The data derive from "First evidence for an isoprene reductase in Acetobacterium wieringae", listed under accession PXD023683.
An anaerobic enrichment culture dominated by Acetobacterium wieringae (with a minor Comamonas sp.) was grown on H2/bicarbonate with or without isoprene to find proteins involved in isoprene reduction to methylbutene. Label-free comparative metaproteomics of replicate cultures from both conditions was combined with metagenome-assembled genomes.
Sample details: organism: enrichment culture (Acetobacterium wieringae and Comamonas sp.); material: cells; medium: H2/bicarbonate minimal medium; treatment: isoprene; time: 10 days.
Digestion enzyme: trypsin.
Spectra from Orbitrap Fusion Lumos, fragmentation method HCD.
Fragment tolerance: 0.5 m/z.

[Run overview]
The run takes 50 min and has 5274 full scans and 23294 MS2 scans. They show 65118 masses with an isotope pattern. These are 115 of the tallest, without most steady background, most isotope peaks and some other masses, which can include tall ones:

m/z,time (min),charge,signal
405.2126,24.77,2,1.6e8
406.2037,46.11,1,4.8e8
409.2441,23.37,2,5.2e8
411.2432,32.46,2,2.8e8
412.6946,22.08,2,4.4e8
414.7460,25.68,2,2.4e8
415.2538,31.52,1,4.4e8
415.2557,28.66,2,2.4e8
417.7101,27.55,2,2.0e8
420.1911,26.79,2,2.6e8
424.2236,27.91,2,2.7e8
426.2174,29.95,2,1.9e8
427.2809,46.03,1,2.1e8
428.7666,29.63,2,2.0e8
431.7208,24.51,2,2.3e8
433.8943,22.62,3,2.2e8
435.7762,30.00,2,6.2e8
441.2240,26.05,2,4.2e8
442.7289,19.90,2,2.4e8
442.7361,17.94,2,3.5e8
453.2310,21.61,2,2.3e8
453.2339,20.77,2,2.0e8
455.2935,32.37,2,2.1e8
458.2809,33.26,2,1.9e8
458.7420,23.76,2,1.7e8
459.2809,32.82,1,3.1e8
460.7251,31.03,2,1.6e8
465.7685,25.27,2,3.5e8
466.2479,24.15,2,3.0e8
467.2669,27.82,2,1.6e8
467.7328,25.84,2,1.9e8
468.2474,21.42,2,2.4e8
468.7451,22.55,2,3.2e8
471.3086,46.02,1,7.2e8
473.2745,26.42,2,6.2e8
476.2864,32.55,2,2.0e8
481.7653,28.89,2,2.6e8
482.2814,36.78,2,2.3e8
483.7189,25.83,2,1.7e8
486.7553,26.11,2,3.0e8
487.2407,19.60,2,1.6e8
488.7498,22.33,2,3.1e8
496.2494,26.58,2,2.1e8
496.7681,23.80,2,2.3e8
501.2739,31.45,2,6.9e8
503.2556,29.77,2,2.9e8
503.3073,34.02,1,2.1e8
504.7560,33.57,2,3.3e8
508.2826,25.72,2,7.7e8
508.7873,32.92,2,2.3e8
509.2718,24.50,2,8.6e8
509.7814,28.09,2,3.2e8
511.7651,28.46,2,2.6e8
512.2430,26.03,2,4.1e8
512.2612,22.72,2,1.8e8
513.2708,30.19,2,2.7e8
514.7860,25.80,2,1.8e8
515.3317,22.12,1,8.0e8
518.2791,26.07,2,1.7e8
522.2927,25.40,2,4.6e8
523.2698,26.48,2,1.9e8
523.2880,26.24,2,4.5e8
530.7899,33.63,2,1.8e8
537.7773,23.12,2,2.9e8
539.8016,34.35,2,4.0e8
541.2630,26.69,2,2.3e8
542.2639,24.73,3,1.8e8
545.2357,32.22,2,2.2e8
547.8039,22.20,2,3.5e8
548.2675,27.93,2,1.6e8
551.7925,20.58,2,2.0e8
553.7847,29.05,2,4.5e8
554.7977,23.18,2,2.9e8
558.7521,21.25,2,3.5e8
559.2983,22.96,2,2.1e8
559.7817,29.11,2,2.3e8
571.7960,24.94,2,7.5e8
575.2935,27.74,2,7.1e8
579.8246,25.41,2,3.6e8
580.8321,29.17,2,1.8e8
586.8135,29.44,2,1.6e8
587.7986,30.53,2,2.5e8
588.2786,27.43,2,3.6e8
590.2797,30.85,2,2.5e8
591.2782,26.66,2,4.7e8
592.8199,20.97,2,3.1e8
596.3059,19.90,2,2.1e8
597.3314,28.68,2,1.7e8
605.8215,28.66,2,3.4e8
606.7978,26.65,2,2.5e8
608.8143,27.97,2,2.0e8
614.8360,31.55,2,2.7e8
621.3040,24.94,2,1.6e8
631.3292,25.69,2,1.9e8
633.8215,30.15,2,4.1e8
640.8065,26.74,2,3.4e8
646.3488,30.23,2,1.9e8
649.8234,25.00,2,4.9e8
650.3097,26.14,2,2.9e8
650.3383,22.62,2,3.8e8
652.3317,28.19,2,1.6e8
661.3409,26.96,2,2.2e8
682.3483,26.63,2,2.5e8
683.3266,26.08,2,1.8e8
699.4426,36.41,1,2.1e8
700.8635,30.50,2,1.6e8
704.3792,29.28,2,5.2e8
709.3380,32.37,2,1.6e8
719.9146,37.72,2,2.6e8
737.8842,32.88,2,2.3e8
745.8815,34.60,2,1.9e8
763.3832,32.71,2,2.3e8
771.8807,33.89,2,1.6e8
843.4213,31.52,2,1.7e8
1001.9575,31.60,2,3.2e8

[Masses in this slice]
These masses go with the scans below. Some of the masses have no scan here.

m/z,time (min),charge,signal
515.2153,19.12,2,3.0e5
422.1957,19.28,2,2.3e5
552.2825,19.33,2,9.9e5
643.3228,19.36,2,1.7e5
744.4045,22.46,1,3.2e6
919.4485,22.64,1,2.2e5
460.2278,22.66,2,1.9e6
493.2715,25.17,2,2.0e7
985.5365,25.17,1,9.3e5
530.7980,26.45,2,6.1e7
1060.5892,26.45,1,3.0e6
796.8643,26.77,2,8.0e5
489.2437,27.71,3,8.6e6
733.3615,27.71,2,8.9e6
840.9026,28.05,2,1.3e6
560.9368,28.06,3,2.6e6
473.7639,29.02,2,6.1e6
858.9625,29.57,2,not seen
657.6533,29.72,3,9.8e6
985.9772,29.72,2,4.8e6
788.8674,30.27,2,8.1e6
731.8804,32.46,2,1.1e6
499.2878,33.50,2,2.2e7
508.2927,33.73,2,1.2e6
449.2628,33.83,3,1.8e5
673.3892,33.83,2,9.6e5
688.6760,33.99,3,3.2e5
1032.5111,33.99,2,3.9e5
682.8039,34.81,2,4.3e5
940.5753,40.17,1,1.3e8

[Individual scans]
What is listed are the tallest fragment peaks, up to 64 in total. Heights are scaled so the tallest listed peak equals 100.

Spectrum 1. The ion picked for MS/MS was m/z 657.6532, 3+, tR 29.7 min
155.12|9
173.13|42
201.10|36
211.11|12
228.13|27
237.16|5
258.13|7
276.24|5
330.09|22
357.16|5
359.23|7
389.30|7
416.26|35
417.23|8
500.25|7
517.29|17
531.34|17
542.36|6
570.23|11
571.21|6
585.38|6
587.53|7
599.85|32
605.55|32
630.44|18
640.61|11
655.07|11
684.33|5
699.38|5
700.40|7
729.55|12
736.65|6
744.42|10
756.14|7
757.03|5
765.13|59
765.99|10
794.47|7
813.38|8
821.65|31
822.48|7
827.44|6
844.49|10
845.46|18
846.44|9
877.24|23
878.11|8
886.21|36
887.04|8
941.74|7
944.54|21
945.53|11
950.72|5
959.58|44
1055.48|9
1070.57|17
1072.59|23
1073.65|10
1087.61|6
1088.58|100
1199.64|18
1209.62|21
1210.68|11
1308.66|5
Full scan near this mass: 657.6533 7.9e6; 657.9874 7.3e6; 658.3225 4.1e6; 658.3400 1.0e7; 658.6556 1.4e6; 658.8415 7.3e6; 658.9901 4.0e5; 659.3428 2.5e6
Sequences that fit:
1) AEELGYVHQVTNVDGPDK: near certain, 99%
Peak identities: 173.13 (a2), 201.10 (b2), 330.09 (b3), 359.23 (y3), 416.26 (y4), 417.23 (y4 isotope), 500.25 (b5), 531.34 (y5), 605.55 (y11^2), 630.44 (y6), 655.07 (y12^2), 736.65 (y13^2), 744.42 (y7), 765.13 (y14^2), 821.65 (y15^2), 827.44 (y8-H2O), 845.46 (y8), 846.44 (y8 isotope), 886.21 (y16^2), 944.54 (y9), 945.53 (y9 isotope), 950.72 (y17^2), 1072.59 (y10), 1073.65 (y10 isotope), 1209.62 (y11), 1210.68 (y11 isotope), 1308.66 (y12)

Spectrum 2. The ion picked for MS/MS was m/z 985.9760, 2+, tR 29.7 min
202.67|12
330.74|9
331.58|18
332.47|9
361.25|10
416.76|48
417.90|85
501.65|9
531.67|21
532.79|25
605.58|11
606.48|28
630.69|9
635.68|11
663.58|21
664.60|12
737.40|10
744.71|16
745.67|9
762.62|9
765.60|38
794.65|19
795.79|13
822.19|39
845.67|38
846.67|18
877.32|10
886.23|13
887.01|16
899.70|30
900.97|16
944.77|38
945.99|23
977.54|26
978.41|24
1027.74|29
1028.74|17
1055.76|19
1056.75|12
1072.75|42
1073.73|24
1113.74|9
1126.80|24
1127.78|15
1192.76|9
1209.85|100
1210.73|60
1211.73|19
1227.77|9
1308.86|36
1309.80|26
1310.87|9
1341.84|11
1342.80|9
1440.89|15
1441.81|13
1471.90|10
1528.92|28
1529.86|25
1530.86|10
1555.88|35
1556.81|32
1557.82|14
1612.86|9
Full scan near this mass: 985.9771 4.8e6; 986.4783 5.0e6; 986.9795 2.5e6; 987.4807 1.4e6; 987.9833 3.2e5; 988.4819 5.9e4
The same neutral mass as scan 1, at another charge and at about the same time. The peaks in common include scan 1's y6, y8, y9, y10, y11, y12 and y16^2.
Sequences that fit:
1) AEELGYVHQVTNVDGPDK: near certain, 99%
Peak identities: 605.58 (y11^2 or b11-H2O^2), 630.69 (y6), 663.58 (b6), 664.60 (b6 isotope), 744.71 (y7 or b7-H2O), 762.62 (b7), 845.67 (y8), 846.67 (y8 isotope), 877.32 (y16-H2O^2), 886.23 (y16^2), 899.70 (b8), 944.77 (y9), 1027.74 (b9), 1028.74 (b9 isotope), 1055.76 (y10-NH3), 1056.75 (y10-NH3 isotope), 1072.75 (y10), 1073.73 (y10 isotope), 1126.80 (b10), 1127.78 (b10 isotope), 1192.76 (y11-NH3), 1209.85 (y11), 1210.73 (y11 isotope), 1227.77 (b11), 1308.86 (y12), 1309.80 (y12 isotope), 1341.84 (b12), 1342.80 (b12 isotope), 1440.89 (b13), 1441.81 (b13 isotope), 1471.90 (y13), 1528.92 (y14), 1529.86 (y14 isotope), 1555.88 (b14), 1556.81 (b14 isotope), 1612.86 (b15)

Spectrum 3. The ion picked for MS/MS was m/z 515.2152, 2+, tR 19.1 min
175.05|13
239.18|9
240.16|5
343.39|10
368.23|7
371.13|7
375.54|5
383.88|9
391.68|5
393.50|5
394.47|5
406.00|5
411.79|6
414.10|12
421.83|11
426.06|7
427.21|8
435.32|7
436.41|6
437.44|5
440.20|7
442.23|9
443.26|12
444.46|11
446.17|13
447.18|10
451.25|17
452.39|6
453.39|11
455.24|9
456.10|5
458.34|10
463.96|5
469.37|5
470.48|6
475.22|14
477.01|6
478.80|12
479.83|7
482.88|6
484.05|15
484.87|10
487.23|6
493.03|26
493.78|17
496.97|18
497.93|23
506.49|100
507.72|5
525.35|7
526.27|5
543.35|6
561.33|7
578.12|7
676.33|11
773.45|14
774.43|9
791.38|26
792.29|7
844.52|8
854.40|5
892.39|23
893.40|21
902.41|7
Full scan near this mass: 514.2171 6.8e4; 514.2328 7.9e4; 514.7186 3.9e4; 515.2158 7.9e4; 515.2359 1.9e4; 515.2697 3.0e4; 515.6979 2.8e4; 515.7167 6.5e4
Sequences that fit:
1) HTDDDGVDR: near certain, 99%
Peak identities: 175.05 (y1), 239.18 (b2), 446.17 (y4), 451.25 (b4-H2O), 452.39 (b4-H2O isotope), 506.49 (prec-H2O^2), 543.35 (y5-H2O), 561.33 (y5), 676.33 (y6), 791.38 (y7), 792.29 (y7 isotope), 892.39 (y8)

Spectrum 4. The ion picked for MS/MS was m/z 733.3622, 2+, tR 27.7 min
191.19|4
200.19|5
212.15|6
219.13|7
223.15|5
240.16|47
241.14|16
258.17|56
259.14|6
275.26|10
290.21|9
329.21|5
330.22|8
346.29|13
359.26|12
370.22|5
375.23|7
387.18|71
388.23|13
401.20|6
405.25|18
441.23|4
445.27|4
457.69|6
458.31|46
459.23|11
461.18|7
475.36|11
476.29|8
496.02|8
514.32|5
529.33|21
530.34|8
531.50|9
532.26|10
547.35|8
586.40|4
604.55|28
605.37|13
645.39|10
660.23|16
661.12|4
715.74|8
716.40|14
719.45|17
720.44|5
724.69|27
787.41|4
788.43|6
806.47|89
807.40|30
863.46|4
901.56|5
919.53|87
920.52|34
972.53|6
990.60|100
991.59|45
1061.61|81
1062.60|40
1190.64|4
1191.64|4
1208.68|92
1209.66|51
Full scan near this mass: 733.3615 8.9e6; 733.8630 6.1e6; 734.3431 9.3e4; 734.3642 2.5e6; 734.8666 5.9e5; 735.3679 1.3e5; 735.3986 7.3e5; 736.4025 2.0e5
Sequences that fit:
1) EQFAALSDEEAKK: near certain, 99%
Peak identities: 240.16 (b2-H2O), 258.17 (b2), 275.26 (y2), 329.21 (y3-NH3), 346.29 (y3), 387.18 (b3-H2O), 405.25 (b3), 458.31 (b4-H2O), 475.36 (y4), 476.29 (b4), 496.02 (y9^2), 529.33 (b5-H2O), 531.50 (y10^2), 547.35 (b5), 586.40 (y5-H2O), 719.45 (y6), 720.44 (y6 isotope), 724.69 (prec-H2O^2), 788.43 (y7-H2O), 806.47 (y7), 807.40 (y7 isotope), 901.56 (y8-H2O), 919.53 (y8), 920.52 (y8 isotope), 972.53 (y9-H2O), 990.60 (y9), 1061.61 (y10), 1062.60 (y10 isotope), 1190.64 (y11-H2O), 1208.68 (y11), 1209.66 (y11 isotope)

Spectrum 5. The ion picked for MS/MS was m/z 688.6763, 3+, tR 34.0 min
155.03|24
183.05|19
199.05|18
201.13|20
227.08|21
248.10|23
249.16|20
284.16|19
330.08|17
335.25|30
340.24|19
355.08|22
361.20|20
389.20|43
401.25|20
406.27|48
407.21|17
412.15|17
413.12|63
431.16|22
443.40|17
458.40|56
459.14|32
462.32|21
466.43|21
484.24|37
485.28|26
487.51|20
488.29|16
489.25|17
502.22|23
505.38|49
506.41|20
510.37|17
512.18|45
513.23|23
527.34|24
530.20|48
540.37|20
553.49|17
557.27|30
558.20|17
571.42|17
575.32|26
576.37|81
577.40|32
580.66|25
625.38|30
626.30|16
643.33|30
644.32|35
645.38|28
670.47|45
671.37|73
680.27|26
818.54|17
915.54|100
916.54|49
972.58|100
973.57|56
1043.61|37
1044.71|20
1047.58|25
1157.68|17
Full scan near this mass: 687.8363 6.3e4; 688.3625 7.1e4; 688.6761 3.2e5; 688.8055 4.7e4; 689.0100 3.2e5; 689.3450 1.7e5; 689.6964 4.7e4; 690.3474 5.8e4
Sequences that fit:
1) EADDVIYTNAGPEIAVASTK: near certain, 99%
Peak identities: 183.05 (b2-H2O), 201.13 (b2), 248.10 (y2), 335.25 (y3), 389.20 (y4-NH3), 406.27 (y4), 407.21 (y4 isotope), 413.12 (b4-H2O), 431.16 (b4), 458.40 (y9^2), 502.22 (a5), 505.38 (y5), 506.41 (y5 isotope), 530.20 (b5), 575.32 (b11^2), 576.37 (y6), 577.40 (y6 isotope), 643.33 (b6), 818.54 (y8), 915.54 (y9), 916.54 (y9 isotope), 972.58 (y10), 973.57 (y10 isotope), 1043.61 (y11), 1044.71 (y11 isotope), 1157.68 (y12)

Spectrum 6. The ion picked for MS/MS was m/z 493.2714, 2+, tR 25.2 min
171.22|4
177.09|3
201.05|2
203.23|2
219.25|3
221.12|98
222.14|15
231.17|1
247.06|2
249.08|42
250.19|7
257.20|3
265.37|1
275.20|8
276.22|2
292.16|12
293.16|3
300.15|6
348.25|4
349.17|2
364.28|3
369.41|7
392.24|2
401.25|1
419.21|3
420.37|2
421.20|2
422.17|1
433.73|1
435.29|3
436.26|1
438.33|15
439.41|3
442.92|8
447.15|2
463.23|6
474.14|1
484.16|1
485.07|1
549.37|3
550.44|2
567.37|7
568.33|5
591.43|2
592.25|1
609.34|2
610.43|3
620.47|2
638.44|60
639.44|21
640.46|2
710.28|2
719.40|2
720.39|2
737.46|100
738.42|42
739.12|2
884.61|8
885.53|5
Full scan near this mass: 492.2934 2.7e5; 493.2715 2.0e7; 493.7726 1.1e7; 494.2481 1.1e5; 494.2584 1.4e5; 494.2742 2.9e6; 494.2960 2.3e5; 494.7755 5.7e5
Sequences that fit:
1) TFVAEYKK: near certain, 99%
Peak identities: 221.12 (a2), 249.08 (b2), 257.20 (y2-H2O), 275.20 (y2), 348.25 (b3), 369.41 (y6^2), 419.21 (b4), 421.20 (y3-NH3), 438.33 (y3), 439.41 (y3 isotope), 442.92 (y7^2), 549.37 (y4-H2O), 567.37 (y4), 620.47 (y5-H2O), 638.44 (y5), 639.44 (y5 isotope), 719.40 (y6-H2O), 737.46 (y6), 738.42 (y6 isotope), 884.61 (y7), 885.53 (y7 isotope)

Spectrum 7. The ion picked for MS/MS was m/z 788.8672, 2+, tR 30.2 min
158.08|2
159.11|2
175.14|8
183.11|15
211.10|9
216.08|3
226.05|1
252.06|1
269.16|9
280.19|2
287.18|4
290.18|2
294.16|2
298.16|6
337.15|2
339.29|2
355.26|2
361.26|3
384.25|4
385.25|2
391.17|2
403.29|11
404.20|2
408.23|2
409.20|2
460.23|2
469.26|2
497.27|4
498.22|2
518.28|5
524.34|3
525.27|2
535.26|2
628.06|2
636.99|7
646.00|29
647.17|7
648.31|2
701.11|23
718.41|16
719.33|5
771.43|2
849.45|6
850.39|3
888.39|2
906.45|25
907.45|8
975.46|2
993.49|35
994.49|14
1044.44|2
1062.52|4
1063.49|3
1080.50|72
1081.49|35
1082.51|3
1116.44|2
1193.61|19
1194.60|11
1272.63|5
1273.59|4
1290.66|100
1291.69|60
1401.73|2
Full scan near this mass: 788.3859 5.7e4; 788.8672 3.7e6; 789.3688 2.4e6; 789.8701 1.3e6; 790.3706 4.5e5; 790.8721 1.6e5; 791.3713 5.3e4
Sequences that fit:
1) ASQPLSSGMAEDIDR: near certain, 99%
Peak identities: 159.11 (b2), 175.14 (y1), 269.16 (b3-H2O), 287.18 (b3), 290.18 (y2), 384.25 (b4), 403.29 (y3), 404.20 (y3 isotope), 518.28 (y4), 636.99 (y12-H2O^2), 646.00 (y12^2), 701.11 (y13-H2O^2), 718.41 (y6), 719.33 (y6 isotope), 849.45 (y7), 850.39 (y7 isotope), 888.39 (y8-H2O), 906.45 (y8), 907.45 (y8 isotope), 975.46 (y9-H2O), 993.49 (y9), 994.49 (y9 isotope), 1062.52 (y10-H2O), 1080.50 (y10), 1081.49 (y10 isotope), 1193.61 (y11), 1194.60 (y11 isotope), 1272.63 (y12-H2O), 1290.66 (y12), 1291.69 (y12 isotope), 1401.73 (y13-NH3)

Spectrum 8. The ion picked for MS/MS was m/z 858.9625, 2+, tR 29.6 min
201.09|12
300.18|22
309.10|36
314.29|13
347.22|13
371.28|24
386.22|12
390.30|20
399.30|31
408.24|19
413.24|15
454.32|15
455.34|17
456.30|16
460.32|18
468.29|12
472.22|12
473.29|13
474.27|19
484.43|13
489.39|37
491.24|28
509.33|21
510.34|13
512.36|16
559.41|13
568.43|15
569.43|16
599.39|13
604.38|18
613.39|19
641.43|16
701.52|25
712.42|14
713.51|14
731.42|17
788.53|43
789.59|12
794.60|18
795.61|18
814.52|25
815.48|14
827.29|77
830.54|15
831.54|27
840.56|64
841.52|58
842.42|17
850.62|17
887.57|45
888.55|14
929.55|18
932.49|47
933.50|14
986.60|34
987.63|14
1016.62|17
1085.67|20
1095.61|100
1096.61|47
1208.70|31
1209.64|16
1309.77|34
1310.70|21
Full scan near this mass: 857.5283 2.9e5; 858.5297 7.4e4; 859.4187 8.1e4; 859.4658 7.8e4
Sequences that fit:
1) KLENM(ox)VVVSPDVGSVK: near certain, 99%
Peak identities: 371.28 (b3), 390.30 (y4), 468.29 (b4-NH3), 489.39 (y5), 604.38 (y6), 701.52 (y7), 731.42 (b6), 788.53 (y8), 789.59 (y8 isotope), 830.54 (b7), 887.57 (y9), 888.55 (y9 isotope), 929.55 (b8), 986.60 (y10), 987.63 (y10 isotope), 1016.62 (b9), 1085.67 (y11), 1095.61 (b10-H2O), 1096.61 (b10-H2O isotope), 1309.77 (b12-H2O)

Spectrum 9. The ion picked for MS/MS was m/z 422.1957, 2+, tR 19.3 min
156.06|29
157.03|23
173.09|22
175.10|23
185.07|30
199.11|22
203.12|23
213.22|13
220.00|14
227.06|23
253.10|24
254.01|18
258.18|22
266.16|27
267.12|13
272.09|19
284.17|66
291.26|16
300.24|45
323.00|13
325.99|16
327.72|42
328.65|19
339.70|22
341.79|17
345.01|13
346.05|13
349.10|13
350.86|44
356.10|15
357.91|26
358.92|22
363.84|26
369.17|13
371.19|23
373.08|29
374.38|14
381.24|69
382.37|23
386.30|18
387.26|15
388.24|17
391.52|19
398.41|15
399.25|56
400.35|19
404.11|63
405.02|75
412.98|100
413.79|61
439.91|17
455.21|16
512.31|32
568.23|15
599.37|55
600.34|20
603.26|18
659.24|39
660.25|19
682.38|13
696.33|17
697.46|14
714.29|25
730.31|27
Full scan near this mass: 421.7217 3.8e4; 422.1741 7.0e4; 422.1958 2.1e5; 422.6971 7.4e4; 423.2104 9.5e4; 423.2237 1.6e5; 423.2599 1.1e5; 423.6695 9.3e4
Sequences that fit:
1) EDSLDHK: very likely, 90%
Peak identities: 227.06 (b2-H2O), 266.16 (y2-H2O), 284.17 (y2), 300.24 (y5^2), 399.25 (y3), 400.35 (y3 isotope), 412.98 (prec-H2O^2), 512.31 (y4), 599.37 (y5), 600.34 (y5 isotope), 696.33 (y6-H2O), 714.29 (y6)

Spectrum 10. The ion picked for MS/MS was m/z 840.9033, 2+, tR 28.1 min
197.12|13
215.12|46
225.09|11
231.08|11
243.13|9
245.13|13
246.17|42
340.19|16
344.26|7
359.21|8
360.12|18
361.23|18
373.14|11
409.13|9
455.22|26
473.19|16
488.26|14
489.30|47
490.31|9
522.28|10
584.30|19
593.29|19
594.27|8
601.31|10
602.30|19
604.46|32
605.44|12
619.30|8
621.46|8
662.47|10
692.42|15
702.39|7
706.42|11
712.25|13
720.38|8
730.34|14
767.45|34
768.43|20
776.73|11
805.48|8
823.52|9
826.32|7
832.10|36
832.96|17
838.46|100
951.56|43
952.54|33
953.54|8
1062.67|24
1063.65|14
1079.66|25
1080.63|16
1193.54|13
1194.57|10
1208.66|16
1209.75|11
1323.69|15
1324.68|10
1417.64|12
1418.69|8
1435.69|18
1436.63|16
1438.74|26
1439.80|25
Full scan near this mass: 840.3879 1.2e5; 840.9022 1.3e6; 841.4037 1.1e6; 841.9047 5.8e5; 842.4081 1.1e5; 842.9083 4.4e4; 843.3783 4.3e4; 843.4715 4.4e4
Sequences that fit:
1) ELDDEQIAYDKDVK: near certain, 99%
Peak identities: 215.12 (a2), 225.09 (b2-H2O), 243.13 (b2), 246.17 (y2), 340.19 (b3-H2O), 344.26 (y3-NH3), 361.23 (y3), 455.22 (b4-H2O), 473.19 (b4), 489.30 (y4), 490.31 (y4 isotope), 584.30 (b5-H2O), 602.30 (b5), 604.46 (y5), 605.44 (y5 isotope), 662.47 (y11^2), 702.39 (a6), 712.25 (b6-H2O), 730.34 (b6), 767.45 (y6), 768.43 (y6 isotope), 826.32 (b7-NH3), 832.10 (prec-H2O^2), 838.46 (y7), 951.56 (y8), 952.54 (y8 isotope), 1079.66 (y9), 1080.63 (y9 isotope), 1208.66 (y10), 1209.75 (y10 isotope), 1323.69 (y11), 1324.68 (y11 isotope), 1417.64 (b12-H2O), 1435.69 (b12), 1436.63 (b12 isotope), 1438.74 (y12), 1439.80 (y12 isotope)

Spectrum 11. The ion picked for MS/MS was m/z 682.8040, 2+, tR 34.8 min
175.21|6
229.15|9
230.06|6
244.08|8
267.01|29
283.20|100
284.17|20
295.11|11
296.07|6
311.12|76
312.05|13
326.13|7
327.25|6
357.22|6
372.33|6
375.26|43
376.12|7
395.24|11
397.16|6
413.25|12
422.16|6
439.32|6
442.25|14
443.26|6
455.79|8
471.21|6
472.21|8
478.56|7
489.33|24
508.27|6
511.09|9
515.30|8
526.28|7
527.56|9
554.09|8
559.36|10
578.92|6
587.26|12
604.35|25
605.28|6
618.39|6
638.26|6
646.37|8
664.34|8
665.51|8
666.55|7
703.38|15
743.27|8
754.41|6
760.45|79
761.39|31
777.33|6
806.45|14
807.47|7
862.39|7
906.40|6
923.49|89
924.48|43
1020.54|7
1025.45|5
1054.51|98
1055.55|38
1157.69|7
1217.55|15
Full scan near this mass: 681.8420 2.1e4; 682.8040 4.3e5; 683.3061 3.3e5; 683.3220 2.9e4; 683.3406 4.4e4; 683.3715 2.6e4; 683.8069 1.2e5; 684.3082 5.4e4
Sequences that fit:
1) FYMYGVDNPMK: near certain, 99%
Peak identities: 283.20 (a2), 311.12 (b2), 357.22 (y3-H2O), 375.26 (y3), 376.12 (y3 isotope), 442.25 (b3), 471.21 (y4-H2O), 472.21 (y4-NH3), 489.33 (y4), 587.26 (b4-H2O or y5-NH3), 604.35 (y5), 605.28 (b4), 703.38 (y6), 760.45 (y7), 906.40 (y8-NH3), 923.49 (y8), 924.48 (y8 isotope), 1054.51 (y9), 1055.55 (y9 isotope), 1217.55 (y10)

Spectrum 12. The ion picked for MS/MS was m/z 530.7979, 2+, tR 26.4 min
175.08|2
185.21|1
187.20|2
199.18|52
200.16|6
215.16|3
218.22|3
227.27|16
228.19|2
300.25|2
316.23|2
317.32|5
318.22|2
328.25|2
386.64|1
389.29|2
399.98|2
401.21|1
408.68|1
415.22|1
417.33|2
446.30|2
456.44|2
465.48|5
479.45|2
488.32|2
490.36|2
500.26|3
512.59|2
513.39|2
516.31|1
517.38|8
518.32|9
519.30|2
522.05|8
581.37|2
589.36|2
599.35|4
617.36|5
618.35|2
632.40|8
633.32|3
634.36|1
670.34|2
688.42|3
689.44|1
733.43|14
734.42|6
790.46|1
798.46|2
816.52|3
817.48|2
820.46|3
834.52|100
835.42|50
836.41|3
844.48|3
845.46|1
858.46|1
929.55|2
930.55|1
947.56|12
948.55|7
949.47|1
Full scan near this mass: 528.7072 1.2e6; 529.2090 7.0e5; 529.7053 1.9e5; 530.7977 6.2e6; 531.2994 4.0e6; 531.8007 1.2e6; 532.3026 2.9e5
Sequences that fit:
1) IITTDAEVAK: near certain, 99%
Peak identities: 199.18 (a2), 218.22 (y2), 227.27 (b2), 317.32 (y3), 328.25 (b3), 446.30 (y4), 500.26 (y5-NH3), 517.38 (y5), 522.05 (prec-H2O^2), 632.40 (y6), 633.32 (y6 isotope), 733.43 (y7), 734.42 (y7 isotope), 816.52 (y8-H2O), 834.52 (y8), 835.42 (y8 isotope), 929.55 (y9-H2O), 947.56 (y9), 948.55 (y9 isotope)

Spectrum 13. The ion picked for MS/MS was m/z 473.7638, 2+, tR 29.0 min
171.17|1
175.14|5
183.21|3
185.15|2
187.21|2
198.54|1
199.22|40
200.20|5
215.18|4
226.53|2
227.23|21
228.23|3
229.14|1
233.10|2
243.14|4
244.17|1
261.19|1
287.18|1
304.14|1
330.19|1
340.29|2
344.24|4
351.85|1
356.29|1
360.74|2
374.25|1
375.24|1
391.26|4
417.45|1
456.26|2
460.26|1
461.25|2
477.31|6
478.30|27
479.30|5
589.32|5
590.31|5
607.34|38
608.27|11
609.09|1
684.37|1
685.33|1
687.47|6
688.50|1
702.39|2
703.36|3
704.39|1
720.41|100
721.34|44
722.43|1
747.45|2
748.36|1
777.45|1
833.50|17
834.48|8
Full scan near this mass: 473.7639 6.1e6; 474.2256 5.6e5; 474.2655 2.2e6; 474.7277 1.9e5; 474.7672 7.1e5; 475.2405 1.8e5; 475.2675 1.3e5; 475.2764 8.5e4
Sequences that fit:
1) LLLESSER: near certain, 99%
Peak identities: 175.14 (y1), 199.22 (a2), 227.23 (b2), 360.74 (y6^2), 391.26 (y3), 478.30 (y4), 479.30 (y4 isotope), 589.32 (y5-H2O), 590.31 (y5-NH3), 607.34 (y5), 608.27 (y5 isotope), 702.39 (y6-H2O), 703.36 (y6-NH3), 704.39 (y6-NH3 isotope), 720.41 (y6), 721.34 (y6 isotope), 833.50 (y7), 834.48 (y7 isotope)

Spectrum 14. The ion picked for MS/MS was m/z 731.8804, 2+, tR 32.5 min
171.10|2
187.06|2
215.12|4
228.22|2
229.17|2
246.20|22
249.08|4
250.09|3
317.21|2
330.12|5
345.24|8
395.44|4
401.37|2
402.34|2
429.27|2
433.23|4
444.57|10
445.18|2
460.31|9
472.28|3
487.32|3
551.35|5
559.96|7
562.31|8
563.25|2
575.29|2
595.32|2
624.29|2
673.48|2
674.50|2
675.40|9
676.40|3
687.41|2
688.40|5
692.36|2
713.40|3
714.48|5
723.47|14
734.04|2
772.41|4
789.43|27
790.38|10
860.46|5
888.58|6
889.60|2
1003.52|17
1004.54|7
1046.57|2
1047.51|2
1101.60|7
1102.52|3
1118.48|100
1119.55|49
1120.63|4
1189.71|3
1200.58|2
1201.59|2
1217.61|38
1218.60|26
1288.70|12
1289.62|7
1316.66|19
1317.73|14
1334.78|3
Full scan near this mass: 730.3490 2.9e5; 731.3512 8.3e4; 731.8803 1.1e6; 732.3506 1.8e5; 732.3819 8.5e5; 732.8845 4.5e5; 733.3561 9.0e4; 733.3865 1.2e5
Sequences that fit:
1) RFEELNVDDVVK: near certain, 99%
Peak identities: 228.22 (y2-H2O), 229.17 (y2-NH3), 246.20 (y2), 345.24 (y3), 433.23 (b3), 460.31 (y4), 562.31 (b4), 563.25 (b4 isotope), 575.29 (y5), 675.40 (b5), 676.40 (b5 isotope), 772.41 (b6-NH3), 789.43 (b6), 790.38 (b6 isotope), 860.46 (a7), 888.58 (b7), 889.60 (b7 isotope), 1003.52 (b8), 1004.54 (b8 isotope), 1101.60 (b9-NH3), 1102.52 (b9-NH3 isotope), 1118.48 (b9), 1119.55 (b9 isotope), 1189.71 (a10), 1200.58 (b10-NH3), 1201.59 (b10-NH3 isotope), 1217.61 (b10), 1218.60 (b10 isotope), 1288.70 (y11-H2O or a11), 1316.66 (b11), 1317.73 (b11 isotope)

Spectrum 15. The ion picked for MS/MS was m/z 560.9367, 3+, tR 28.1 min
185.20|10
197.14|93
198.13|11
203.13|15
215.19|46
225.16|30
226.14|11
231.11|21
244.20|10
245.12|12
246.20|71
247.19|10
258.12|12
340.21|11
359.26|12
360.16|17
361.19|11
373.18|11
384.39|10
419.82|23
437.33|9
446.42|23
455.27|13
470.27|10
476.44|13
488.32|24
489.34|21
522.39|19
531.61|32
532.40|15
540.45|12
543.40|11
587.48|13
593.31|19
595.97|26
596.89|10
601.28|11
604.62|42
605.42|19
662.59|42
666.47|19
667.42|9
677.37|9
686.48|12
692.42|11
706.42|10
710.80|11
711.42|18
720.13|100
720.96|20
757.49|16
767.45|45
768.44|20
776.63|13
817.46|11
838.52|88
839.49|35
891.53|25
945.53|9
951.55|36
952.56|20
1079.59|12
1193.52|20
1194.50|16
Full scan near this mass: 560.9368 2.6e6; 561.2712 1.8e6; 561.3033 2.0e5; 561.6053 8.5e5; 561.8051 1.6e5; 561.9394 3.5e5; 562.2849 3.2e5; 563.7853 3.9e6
Same neutral mass as scan 10, in a different charge state and at about the same time. The peaks in common include that scan's y2, y4, y6, y7, y8, y9 and y11^2.
Sequences that fit:
1) ELDDEQIAYDKDVK: near certain, 99%
Peak identities: 215.19 (a2), 225.16 (b2-H2O), 246.20 (y2), 340.21 (b3-H2O), 384.39 (y6^2), 419.82 (y7^2), 455.27 (b4-H2O), 476.44 (y8^2), 489.34 (y4), 540.45 (y9^2), 595.97 (y10-H2O^2), 604.62 (y10^2 or y5), 662.59 (y11^2), 720.13 (y12^2), 767.45 (y6), 768.44 (y6 isotope), 776.63 (y13^2), 838.52 (y7), 839.49 (y7 isotope), 951.55 (y8), 952.56 (y8 isotope), 1079.59 (y9)

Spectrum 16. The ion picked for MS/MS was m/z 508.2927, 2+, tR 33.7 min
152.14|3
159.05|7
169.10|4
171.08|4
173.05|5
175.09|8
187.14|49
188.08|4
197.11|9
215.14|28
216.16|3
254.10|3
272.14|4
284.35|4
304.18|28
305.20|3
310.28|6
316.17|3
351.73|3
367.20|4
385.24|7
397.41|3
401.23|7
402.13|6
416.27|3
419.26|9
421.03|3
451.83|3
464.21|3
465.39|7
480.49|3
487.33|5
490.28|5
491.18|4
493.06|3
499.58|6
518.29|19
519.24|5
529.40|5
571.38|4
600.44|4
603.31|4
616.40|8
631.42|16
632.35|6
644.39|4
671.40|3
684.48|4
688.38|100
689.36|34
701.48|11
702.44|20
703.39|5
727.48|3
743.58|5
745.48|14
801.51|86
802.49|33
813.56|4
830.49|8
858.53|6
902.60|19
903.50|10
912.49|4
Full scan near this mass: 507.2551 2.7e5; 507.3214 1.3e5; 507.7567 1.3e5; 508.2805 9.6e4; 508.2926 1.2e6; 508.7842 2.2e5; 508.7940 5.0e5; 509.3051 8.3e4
Sequences that fit:
1) LTIGLVDER: near certain, 99%
Peak identities: 175.09 (y1), 187.14 (a2), 197.11 (b2-H2O), 215.14 (b2), 304.18 (y2), 310.28 (b3-H2O), 316.17 (y5^2), 367.20 (b4-H2O), 385.24 (b4), 419.26 (y3), 518.29 (y4), 519.24 (y4 isotope), 631.42 (y5), 632.35 (y5 isotope), 671.40 (y6-NH3), 684.48 (a7), 688.38 (y6), 689.36 (y6 isotope), 801.51 (y7), 802.49 (y7 isotope), 902.60 (y8), 903.50 (y8 isotope)

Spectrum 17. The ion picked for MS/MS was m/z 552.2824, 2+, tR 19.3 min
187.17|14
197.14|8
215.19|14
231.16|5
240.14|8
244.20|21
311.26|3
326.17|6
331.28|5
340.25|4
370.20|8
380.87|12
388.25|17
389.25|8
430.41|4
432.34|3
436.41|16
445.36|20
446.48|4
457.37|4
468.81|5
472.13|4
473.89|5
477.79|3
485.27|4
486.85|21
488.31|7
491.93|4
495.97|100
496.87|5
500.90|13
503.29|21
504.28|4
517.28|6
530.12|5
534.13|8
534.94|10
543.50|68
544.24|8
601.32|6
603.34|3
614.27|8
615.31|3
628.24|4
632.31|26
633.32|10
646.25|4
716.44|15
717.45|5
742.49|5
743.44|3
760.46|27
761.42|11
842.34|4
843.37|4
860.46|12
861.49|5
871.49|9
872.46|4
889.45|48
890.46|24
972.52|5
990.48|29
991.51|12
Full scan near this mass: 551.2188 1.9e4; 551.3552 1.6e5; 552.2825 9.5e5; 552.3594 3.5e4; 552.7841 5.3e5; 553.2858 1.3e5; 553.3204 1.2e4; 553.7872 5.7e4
Sequences that fit:
1) ITEKEDGSPK: near certain, 99%
Peak identities: 187.17 (a2), 197.14 (b2-H2O), 215.19 (b2), 244.20 (y2), 326.17 (b3-H2O), 331.28 (y3), 370.20 (y4-H2O), 380.87 (y7^2), 388.25 (y4), 436.41 (y8-H2O^2), 445.36 (y8^2), 485.27 (y5-H2O), 495.97 (y9^2), 503.29 (y5), 504.28 (y5 isotope), 543.50 (prec-H2O^2), 601.32 (b5), 614.27 (y6-H2O), 632.31 (y6), 633.32 (y6 isotope), 716.44 (b6), 717.45 (b6 isotope), 742.49 (y7-H2O), 760.46 (y7), 761.42 (y7 isotope), 842.34 (b8-H2O), 860.46 (b8), 861.49 (b8 isotope), 871.49 (y8-H2O), 889.45 (y8), 890.46 (y8 isotope), 972.52 (y9-H2O), 990.48 (y9), 991.51 (y9 isotope)

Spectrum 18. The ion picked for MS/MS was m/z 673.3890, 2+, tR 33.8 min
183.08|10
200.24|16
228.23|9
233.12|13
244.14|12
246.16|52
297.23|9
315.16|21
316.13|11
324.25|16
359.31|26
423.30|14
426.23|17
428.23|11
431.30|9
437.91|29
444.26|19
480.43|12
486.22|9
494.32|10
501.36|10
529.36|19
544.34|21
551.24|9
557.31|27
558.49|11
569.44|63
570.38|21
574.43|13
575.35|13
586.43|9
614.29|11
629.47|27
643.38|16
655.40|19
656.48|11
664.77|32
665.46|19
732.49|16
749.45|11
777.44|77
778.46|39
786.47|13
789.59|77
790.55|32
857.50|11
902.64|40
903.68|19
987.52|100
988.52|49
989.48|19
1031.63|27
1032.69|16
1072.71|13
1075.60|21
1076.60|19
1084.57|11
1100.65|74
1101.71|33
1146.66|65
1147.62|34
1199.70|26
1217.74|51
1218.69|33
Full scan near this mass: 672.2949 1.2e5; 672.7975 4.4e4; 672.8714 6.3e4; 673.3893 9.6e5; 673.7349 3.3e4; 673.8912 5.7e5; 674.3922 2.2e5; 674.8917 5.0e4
Sequences that fit:
1) KADEIGYPLLVK: near certain, 99%
Peak identities: 183.08 (b2-NH3), 200.24 (b2), 228.23 (y2-H2O), 246.16 (y2), 297.23 (b3-H2O), 315.16 (b3), 359.31 (y3), 426.23 (b4-H2O), 437.91 (b8^2), 444.26 (b4), 494.32 (b9^2), 529.36 (a5), 557.31 (b5), 558.49 (b5 isotope), 569.44 (y5), 570.38 (y5 isotope), 614.29 (b6), 664.77 (prec-H2O^2), 732.49 (y6), 749.45 (a7), 777.44 (b7), 778.46 (b7 isotope), 789.59 (y7), 790.55 (y7 isotope), 857.50 (b8-NH3), 902.64 (y8), 903.68 (y8 isotope), 987.52 (b9), 988.52 (b9 isotope), 1031.63 (y9), 1032.69 (y9 isotope), 1100.65 (b10), 1101.71 (b10 isotope), 1146.66 (y10), 1147.62 (y10 isotope), 1199.70 (b11), 1217.74 (y11), 1218.69 (y11 isotope)

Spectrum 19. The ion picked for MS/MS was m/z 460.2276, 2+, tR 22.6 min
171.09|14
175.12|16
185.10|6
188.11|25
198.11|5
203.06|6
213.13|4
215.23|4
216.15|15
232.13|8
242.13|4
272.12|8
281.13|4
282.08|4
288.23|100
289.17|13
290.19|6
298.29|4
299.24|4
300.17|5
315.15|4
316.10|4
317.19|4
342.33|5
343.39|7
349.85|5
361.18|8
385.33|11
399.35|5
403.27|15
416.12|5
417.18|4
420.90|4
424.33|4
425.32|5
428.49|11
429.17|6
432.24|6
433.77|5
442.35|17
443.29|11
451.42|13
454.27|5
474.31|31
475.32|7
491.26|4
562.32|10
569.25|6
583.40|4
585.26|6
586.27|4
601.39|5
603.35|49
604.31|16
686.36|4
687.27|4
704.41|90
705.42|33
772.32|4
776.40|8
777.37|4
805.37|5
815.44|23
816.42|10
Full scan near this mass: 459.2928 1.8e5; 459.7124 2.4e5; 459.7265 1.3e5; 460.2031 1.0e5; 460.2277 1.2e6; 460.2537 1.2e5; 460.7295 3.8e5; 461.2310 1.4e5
Sequences that fit:
1) NTTEADIR: near certain, 99%
Peak identities: 175.12 (y1), 188.11 (a2), 198.11 (b2-H2O), 216.15 (b2), 288.23 (y2), 300.17 (b3-NH3), 317.19 (b3), 385.33 (y3-H2O), 403.27 (y3), 429.17 (b4-NH3), 451.42 (prec-H2O^2), 474.31 (y4), 475.32 (y4 isotope), 585.26 (y5-H2O), 603.35 (y5), 604.31 (y5 isotope), 686.36 (y6-H2O), 704.41 (y6), 705.42 (y6 isotope), 805.37 (y7)

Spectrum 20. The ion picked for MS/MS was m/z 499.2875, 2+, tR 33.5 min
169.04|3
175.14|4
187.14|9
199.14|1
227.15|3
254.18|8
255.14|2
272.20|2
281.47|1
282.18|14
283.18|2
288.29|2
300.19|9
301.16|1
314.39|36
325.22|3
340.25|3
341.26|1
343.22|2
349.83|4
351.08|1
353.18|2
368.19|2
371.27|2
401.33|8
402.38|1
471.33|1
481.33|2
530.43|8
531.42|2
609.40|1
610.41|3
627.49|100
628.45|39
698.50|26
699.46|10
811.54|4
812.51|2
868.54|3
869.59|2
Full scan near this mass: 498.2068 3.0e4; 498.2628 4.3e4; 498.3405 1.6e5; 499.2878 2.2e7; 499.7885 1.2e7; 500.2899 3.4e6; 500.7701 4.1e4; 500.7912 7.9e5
Sequences that fit:
1) EGLAPELIR: near certain, 99%
Peak identities: 169.04 (b2-H2O), 175.14 (y1), 187.14 (b2), 282.18 (b3-H2O), 288.29 (y2), 300.19 (b3), 314.39 (y5^2), 349.83 (y6^2), 353.18 (b4-H2O), 371.27 (b4), 401.33 (y3), 402.38 (y3 isotope), 530.43 (y4), 531.42 (y4 isotope), 610.41 (y5-NH3), 627.49 (y5), 628.45 (y5 isotope), 698.50 (y6), 699.46 (y6 isotope), 811.54 (y7), 812.51 (y7 isotope), 868.54 (y8), 869.59 (y8 isotope)

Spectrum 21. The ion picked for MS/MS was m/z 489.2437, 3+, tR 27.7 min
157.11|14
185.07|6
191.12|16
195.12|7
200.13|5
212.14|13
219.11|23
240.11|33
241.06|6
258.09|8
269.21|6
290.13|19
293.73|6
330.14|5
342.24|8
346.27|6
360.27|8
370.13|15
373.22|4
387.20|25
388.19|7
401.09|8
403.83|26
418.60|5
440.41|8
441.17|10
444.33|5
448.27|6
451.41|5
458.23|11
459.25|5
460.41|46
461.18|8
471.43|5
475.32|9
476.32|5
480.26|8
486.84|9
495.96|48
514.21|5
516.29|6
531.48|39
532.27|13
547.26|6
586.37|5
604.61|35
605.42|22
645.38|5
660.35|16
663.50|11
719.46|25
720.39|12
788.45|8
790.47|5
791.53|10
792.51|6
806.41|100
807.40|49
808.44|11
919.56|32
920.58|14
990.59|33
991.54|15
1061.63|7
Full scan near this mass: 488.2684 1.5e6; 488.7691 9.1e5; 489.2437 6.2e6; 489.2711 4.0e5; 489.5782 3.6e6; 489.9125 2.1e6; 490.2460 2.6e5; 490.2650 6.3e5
The same neutral mass as scan 4, at another charge and at about the same time. Recurring here: that scan's y4, y6, y7, y8, y9, y9^2, y10 and y10^2.
Sequences that fit:
1) EQFAALSDEEAKK: near certain, 99%
Peak identities: 240.11 (b2-H2O), 258.09 (b2), 346.27 (y3), 360.27 (y6^2), 387.20 (b3-H2O), 403.83 (y7^2 or y11^3), 448.27 (a4), 451.41 (y8-H2O^2), 458.23 (b4-H2O), 460.41 (y8^2), 475.32 (y4), 476.32 (b4), 486.84 (y9-H2O^2), 495.96 (y9^2), 531.48 (y10^2), 547.26 (b5), 586.37 (y5-H2O), 604.61 (y11^2 or y5), 660.35 (b6 or b12^2), 719.46 (y6), 720.39 (y6 isotope), 788.45 (y7-H2O), 806.41 (y7), 807.40 (y7 isotope), 919.56 (y8), 920.58 (y8 isotope), 990.59 (y9), 1061.63 (y10)

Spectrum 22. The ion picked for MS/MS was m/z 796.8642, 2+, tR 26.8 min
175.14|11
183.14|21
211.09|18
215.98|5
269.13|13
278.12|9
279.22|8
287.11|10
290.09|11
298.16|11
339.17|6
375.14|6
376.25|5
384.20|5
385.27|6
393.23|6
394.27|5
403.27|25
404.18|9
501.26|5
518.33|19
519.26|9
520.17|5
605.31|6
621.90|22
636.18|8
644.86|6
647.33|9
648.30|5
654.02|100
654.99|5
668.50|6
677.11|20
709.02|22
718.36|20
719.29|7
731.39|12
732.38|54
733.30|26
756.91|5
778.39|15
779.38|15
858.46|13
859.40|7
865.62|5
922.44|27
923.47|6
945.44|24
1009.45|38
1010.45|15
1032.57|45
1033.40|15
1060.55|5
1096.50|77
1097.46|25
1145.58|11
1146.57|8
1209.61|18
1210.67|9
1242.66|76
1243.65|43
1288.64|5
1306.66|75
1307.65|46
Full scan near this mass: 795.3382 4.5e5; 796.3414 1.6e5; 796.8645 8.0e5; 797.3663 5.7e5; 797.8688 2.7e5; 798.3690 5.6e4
Compared with scan 7, this peptide measures about 15.99 Da heavier. The peaks in common include that scan's b3, b4, y1, y2, y3, y4 and y6. Moved by the same mass: that scan's y8 to 922.44, y9 to 1009.45, y10 to 1096.50, y11 to 1209.61, y12 to 1306.66.
Sequences that fit:
1) ASQPLSSGM(ox)AEDIDR: near certain, 99%
Peak identities: 175.14 (y1), 269.13 (b3-H2O), 287.11 (b3), 290.09 (y2), 384.20 (b4), 385.27 (y3-H2O), 403.27 (y3), 404.18 (y3 isotope), 501.26 (y4-NH3), 518.33 (y4), 605.31 (y11^2), 644.86 (y12-H2O^2), 647.33 (y5), 654.02 (y12^2), 709.02 (y13-H2O^2), 718.36 (y6), 719.29 (y6 isotope), 858.46 (b9-NH3), 859.40 (b9-NH3 isotope), 922.44 (y8), 923.47 (y8 isotope), 1009.45 (y9), 1010.45 (y9 isotope), 1096.50 (y10), 1097.46 (y10 isotope), 1209.61 (y11), 1210.67 (y11 isotope), 1288.64 (y12-H2O), 1306.66 (y12), 1307.65 (y12 isotope)

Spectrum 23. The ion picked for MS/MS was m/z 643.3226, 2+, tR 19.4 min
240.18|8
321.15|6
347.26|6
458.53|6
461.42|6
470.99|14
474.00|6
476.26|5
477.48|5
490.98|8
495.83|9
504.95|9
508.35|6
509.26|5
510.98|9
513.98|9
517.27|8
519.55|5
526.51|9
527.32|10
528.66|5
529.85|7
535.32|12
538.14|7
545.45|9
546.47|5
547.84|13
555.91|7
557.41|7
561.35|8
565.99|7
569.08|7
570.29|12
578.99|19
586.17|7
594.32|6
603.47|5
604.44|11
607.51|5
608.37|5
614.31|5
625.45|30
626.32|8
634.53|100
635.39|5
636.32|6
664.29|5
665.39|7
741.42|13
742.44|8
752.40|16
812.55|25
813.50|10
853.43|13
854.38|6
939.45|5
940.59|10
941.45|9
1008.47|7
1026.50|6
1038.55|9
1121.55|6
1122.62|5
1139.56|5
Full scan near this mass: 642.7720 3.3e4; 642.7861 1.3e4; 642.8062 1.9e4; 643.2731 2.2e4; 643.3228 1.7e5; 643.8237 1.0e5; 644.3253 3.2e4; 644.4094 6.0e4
Sequences that fit:
1) ESEKAHQESLK: near certain, 99%
Peak identities: 347.26 (y3), 470.99 (y8^2), 476.26 (y4), 513.98 (b9^2), 526.51 (y9-H2O^2), 527.32 (b5-H2O), 535.32 (y9^2), 545.45 (b5), 578.99 (y10^2), 604.44 (y5), 634.53 (prec-H2O^2), 665.39 (b6-NH3), 741.42 (y6), 812.55 (y7), 813.50 (y7 isotope), 939.45 (b8), 940.59 (y8), 1008.47 (b9-H2O), 1026.50 (b9), 1121.55 (b10-H2O), 1139.56 (b10)

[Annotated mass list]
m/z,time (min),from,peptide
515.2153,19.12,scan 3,HTDDDGVDR
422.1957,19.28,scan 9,EDSLDHK
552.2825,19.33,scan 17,ITEKEDGSPK
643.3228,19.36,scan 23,ESEKAHQESLK
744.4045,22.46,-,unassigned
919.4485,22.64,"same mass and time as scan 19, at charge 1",NTTEADIR
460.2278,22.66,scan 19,NTTEADIR
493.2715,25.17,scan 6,TFVAEYKK
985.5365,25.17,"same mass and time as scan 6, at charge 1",TFVAEYKK
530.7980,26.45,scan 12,IITTDAEVAK
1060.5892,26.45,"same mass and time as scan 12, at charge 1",IITTDAEVAK
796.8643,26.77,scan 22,ASQPLSSGM(ox)AEDIDR
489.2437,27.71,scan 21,EQFAALSDEEAKK
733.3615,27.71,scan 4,EQFAALSDEEAKK
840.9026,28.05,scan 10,ELDDEQIAYDKDVK
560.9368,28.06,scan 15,ELDDEQIAYDKDVK
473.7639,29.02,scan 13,LLLESSER
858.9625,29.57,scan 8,KLENM(ox)VVVSPDVGSVK
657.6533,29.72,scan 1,AEELGYVHQVTNVDGPDK
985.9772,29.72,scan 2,AEELGYVHQVTNVDGPDK
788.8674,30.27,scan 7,ASQPLSSGMAEDIDR
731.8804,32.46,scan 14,RFEELNVDDVVK
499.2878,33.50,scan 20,EGLAPELIR
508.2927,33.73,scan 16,LTIGLVDER
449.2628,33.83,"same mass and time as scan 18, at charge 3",KADEIGYPLLVK
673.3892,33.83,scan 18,KADEIGYPLLVK
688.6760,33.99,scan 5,EADDVIYTNAGPEIAVASTK
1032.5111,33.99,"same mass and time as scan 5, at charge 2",EADDVIYTNAGPEIAVASTK
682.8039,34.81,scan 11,FYMYGVDNPMK
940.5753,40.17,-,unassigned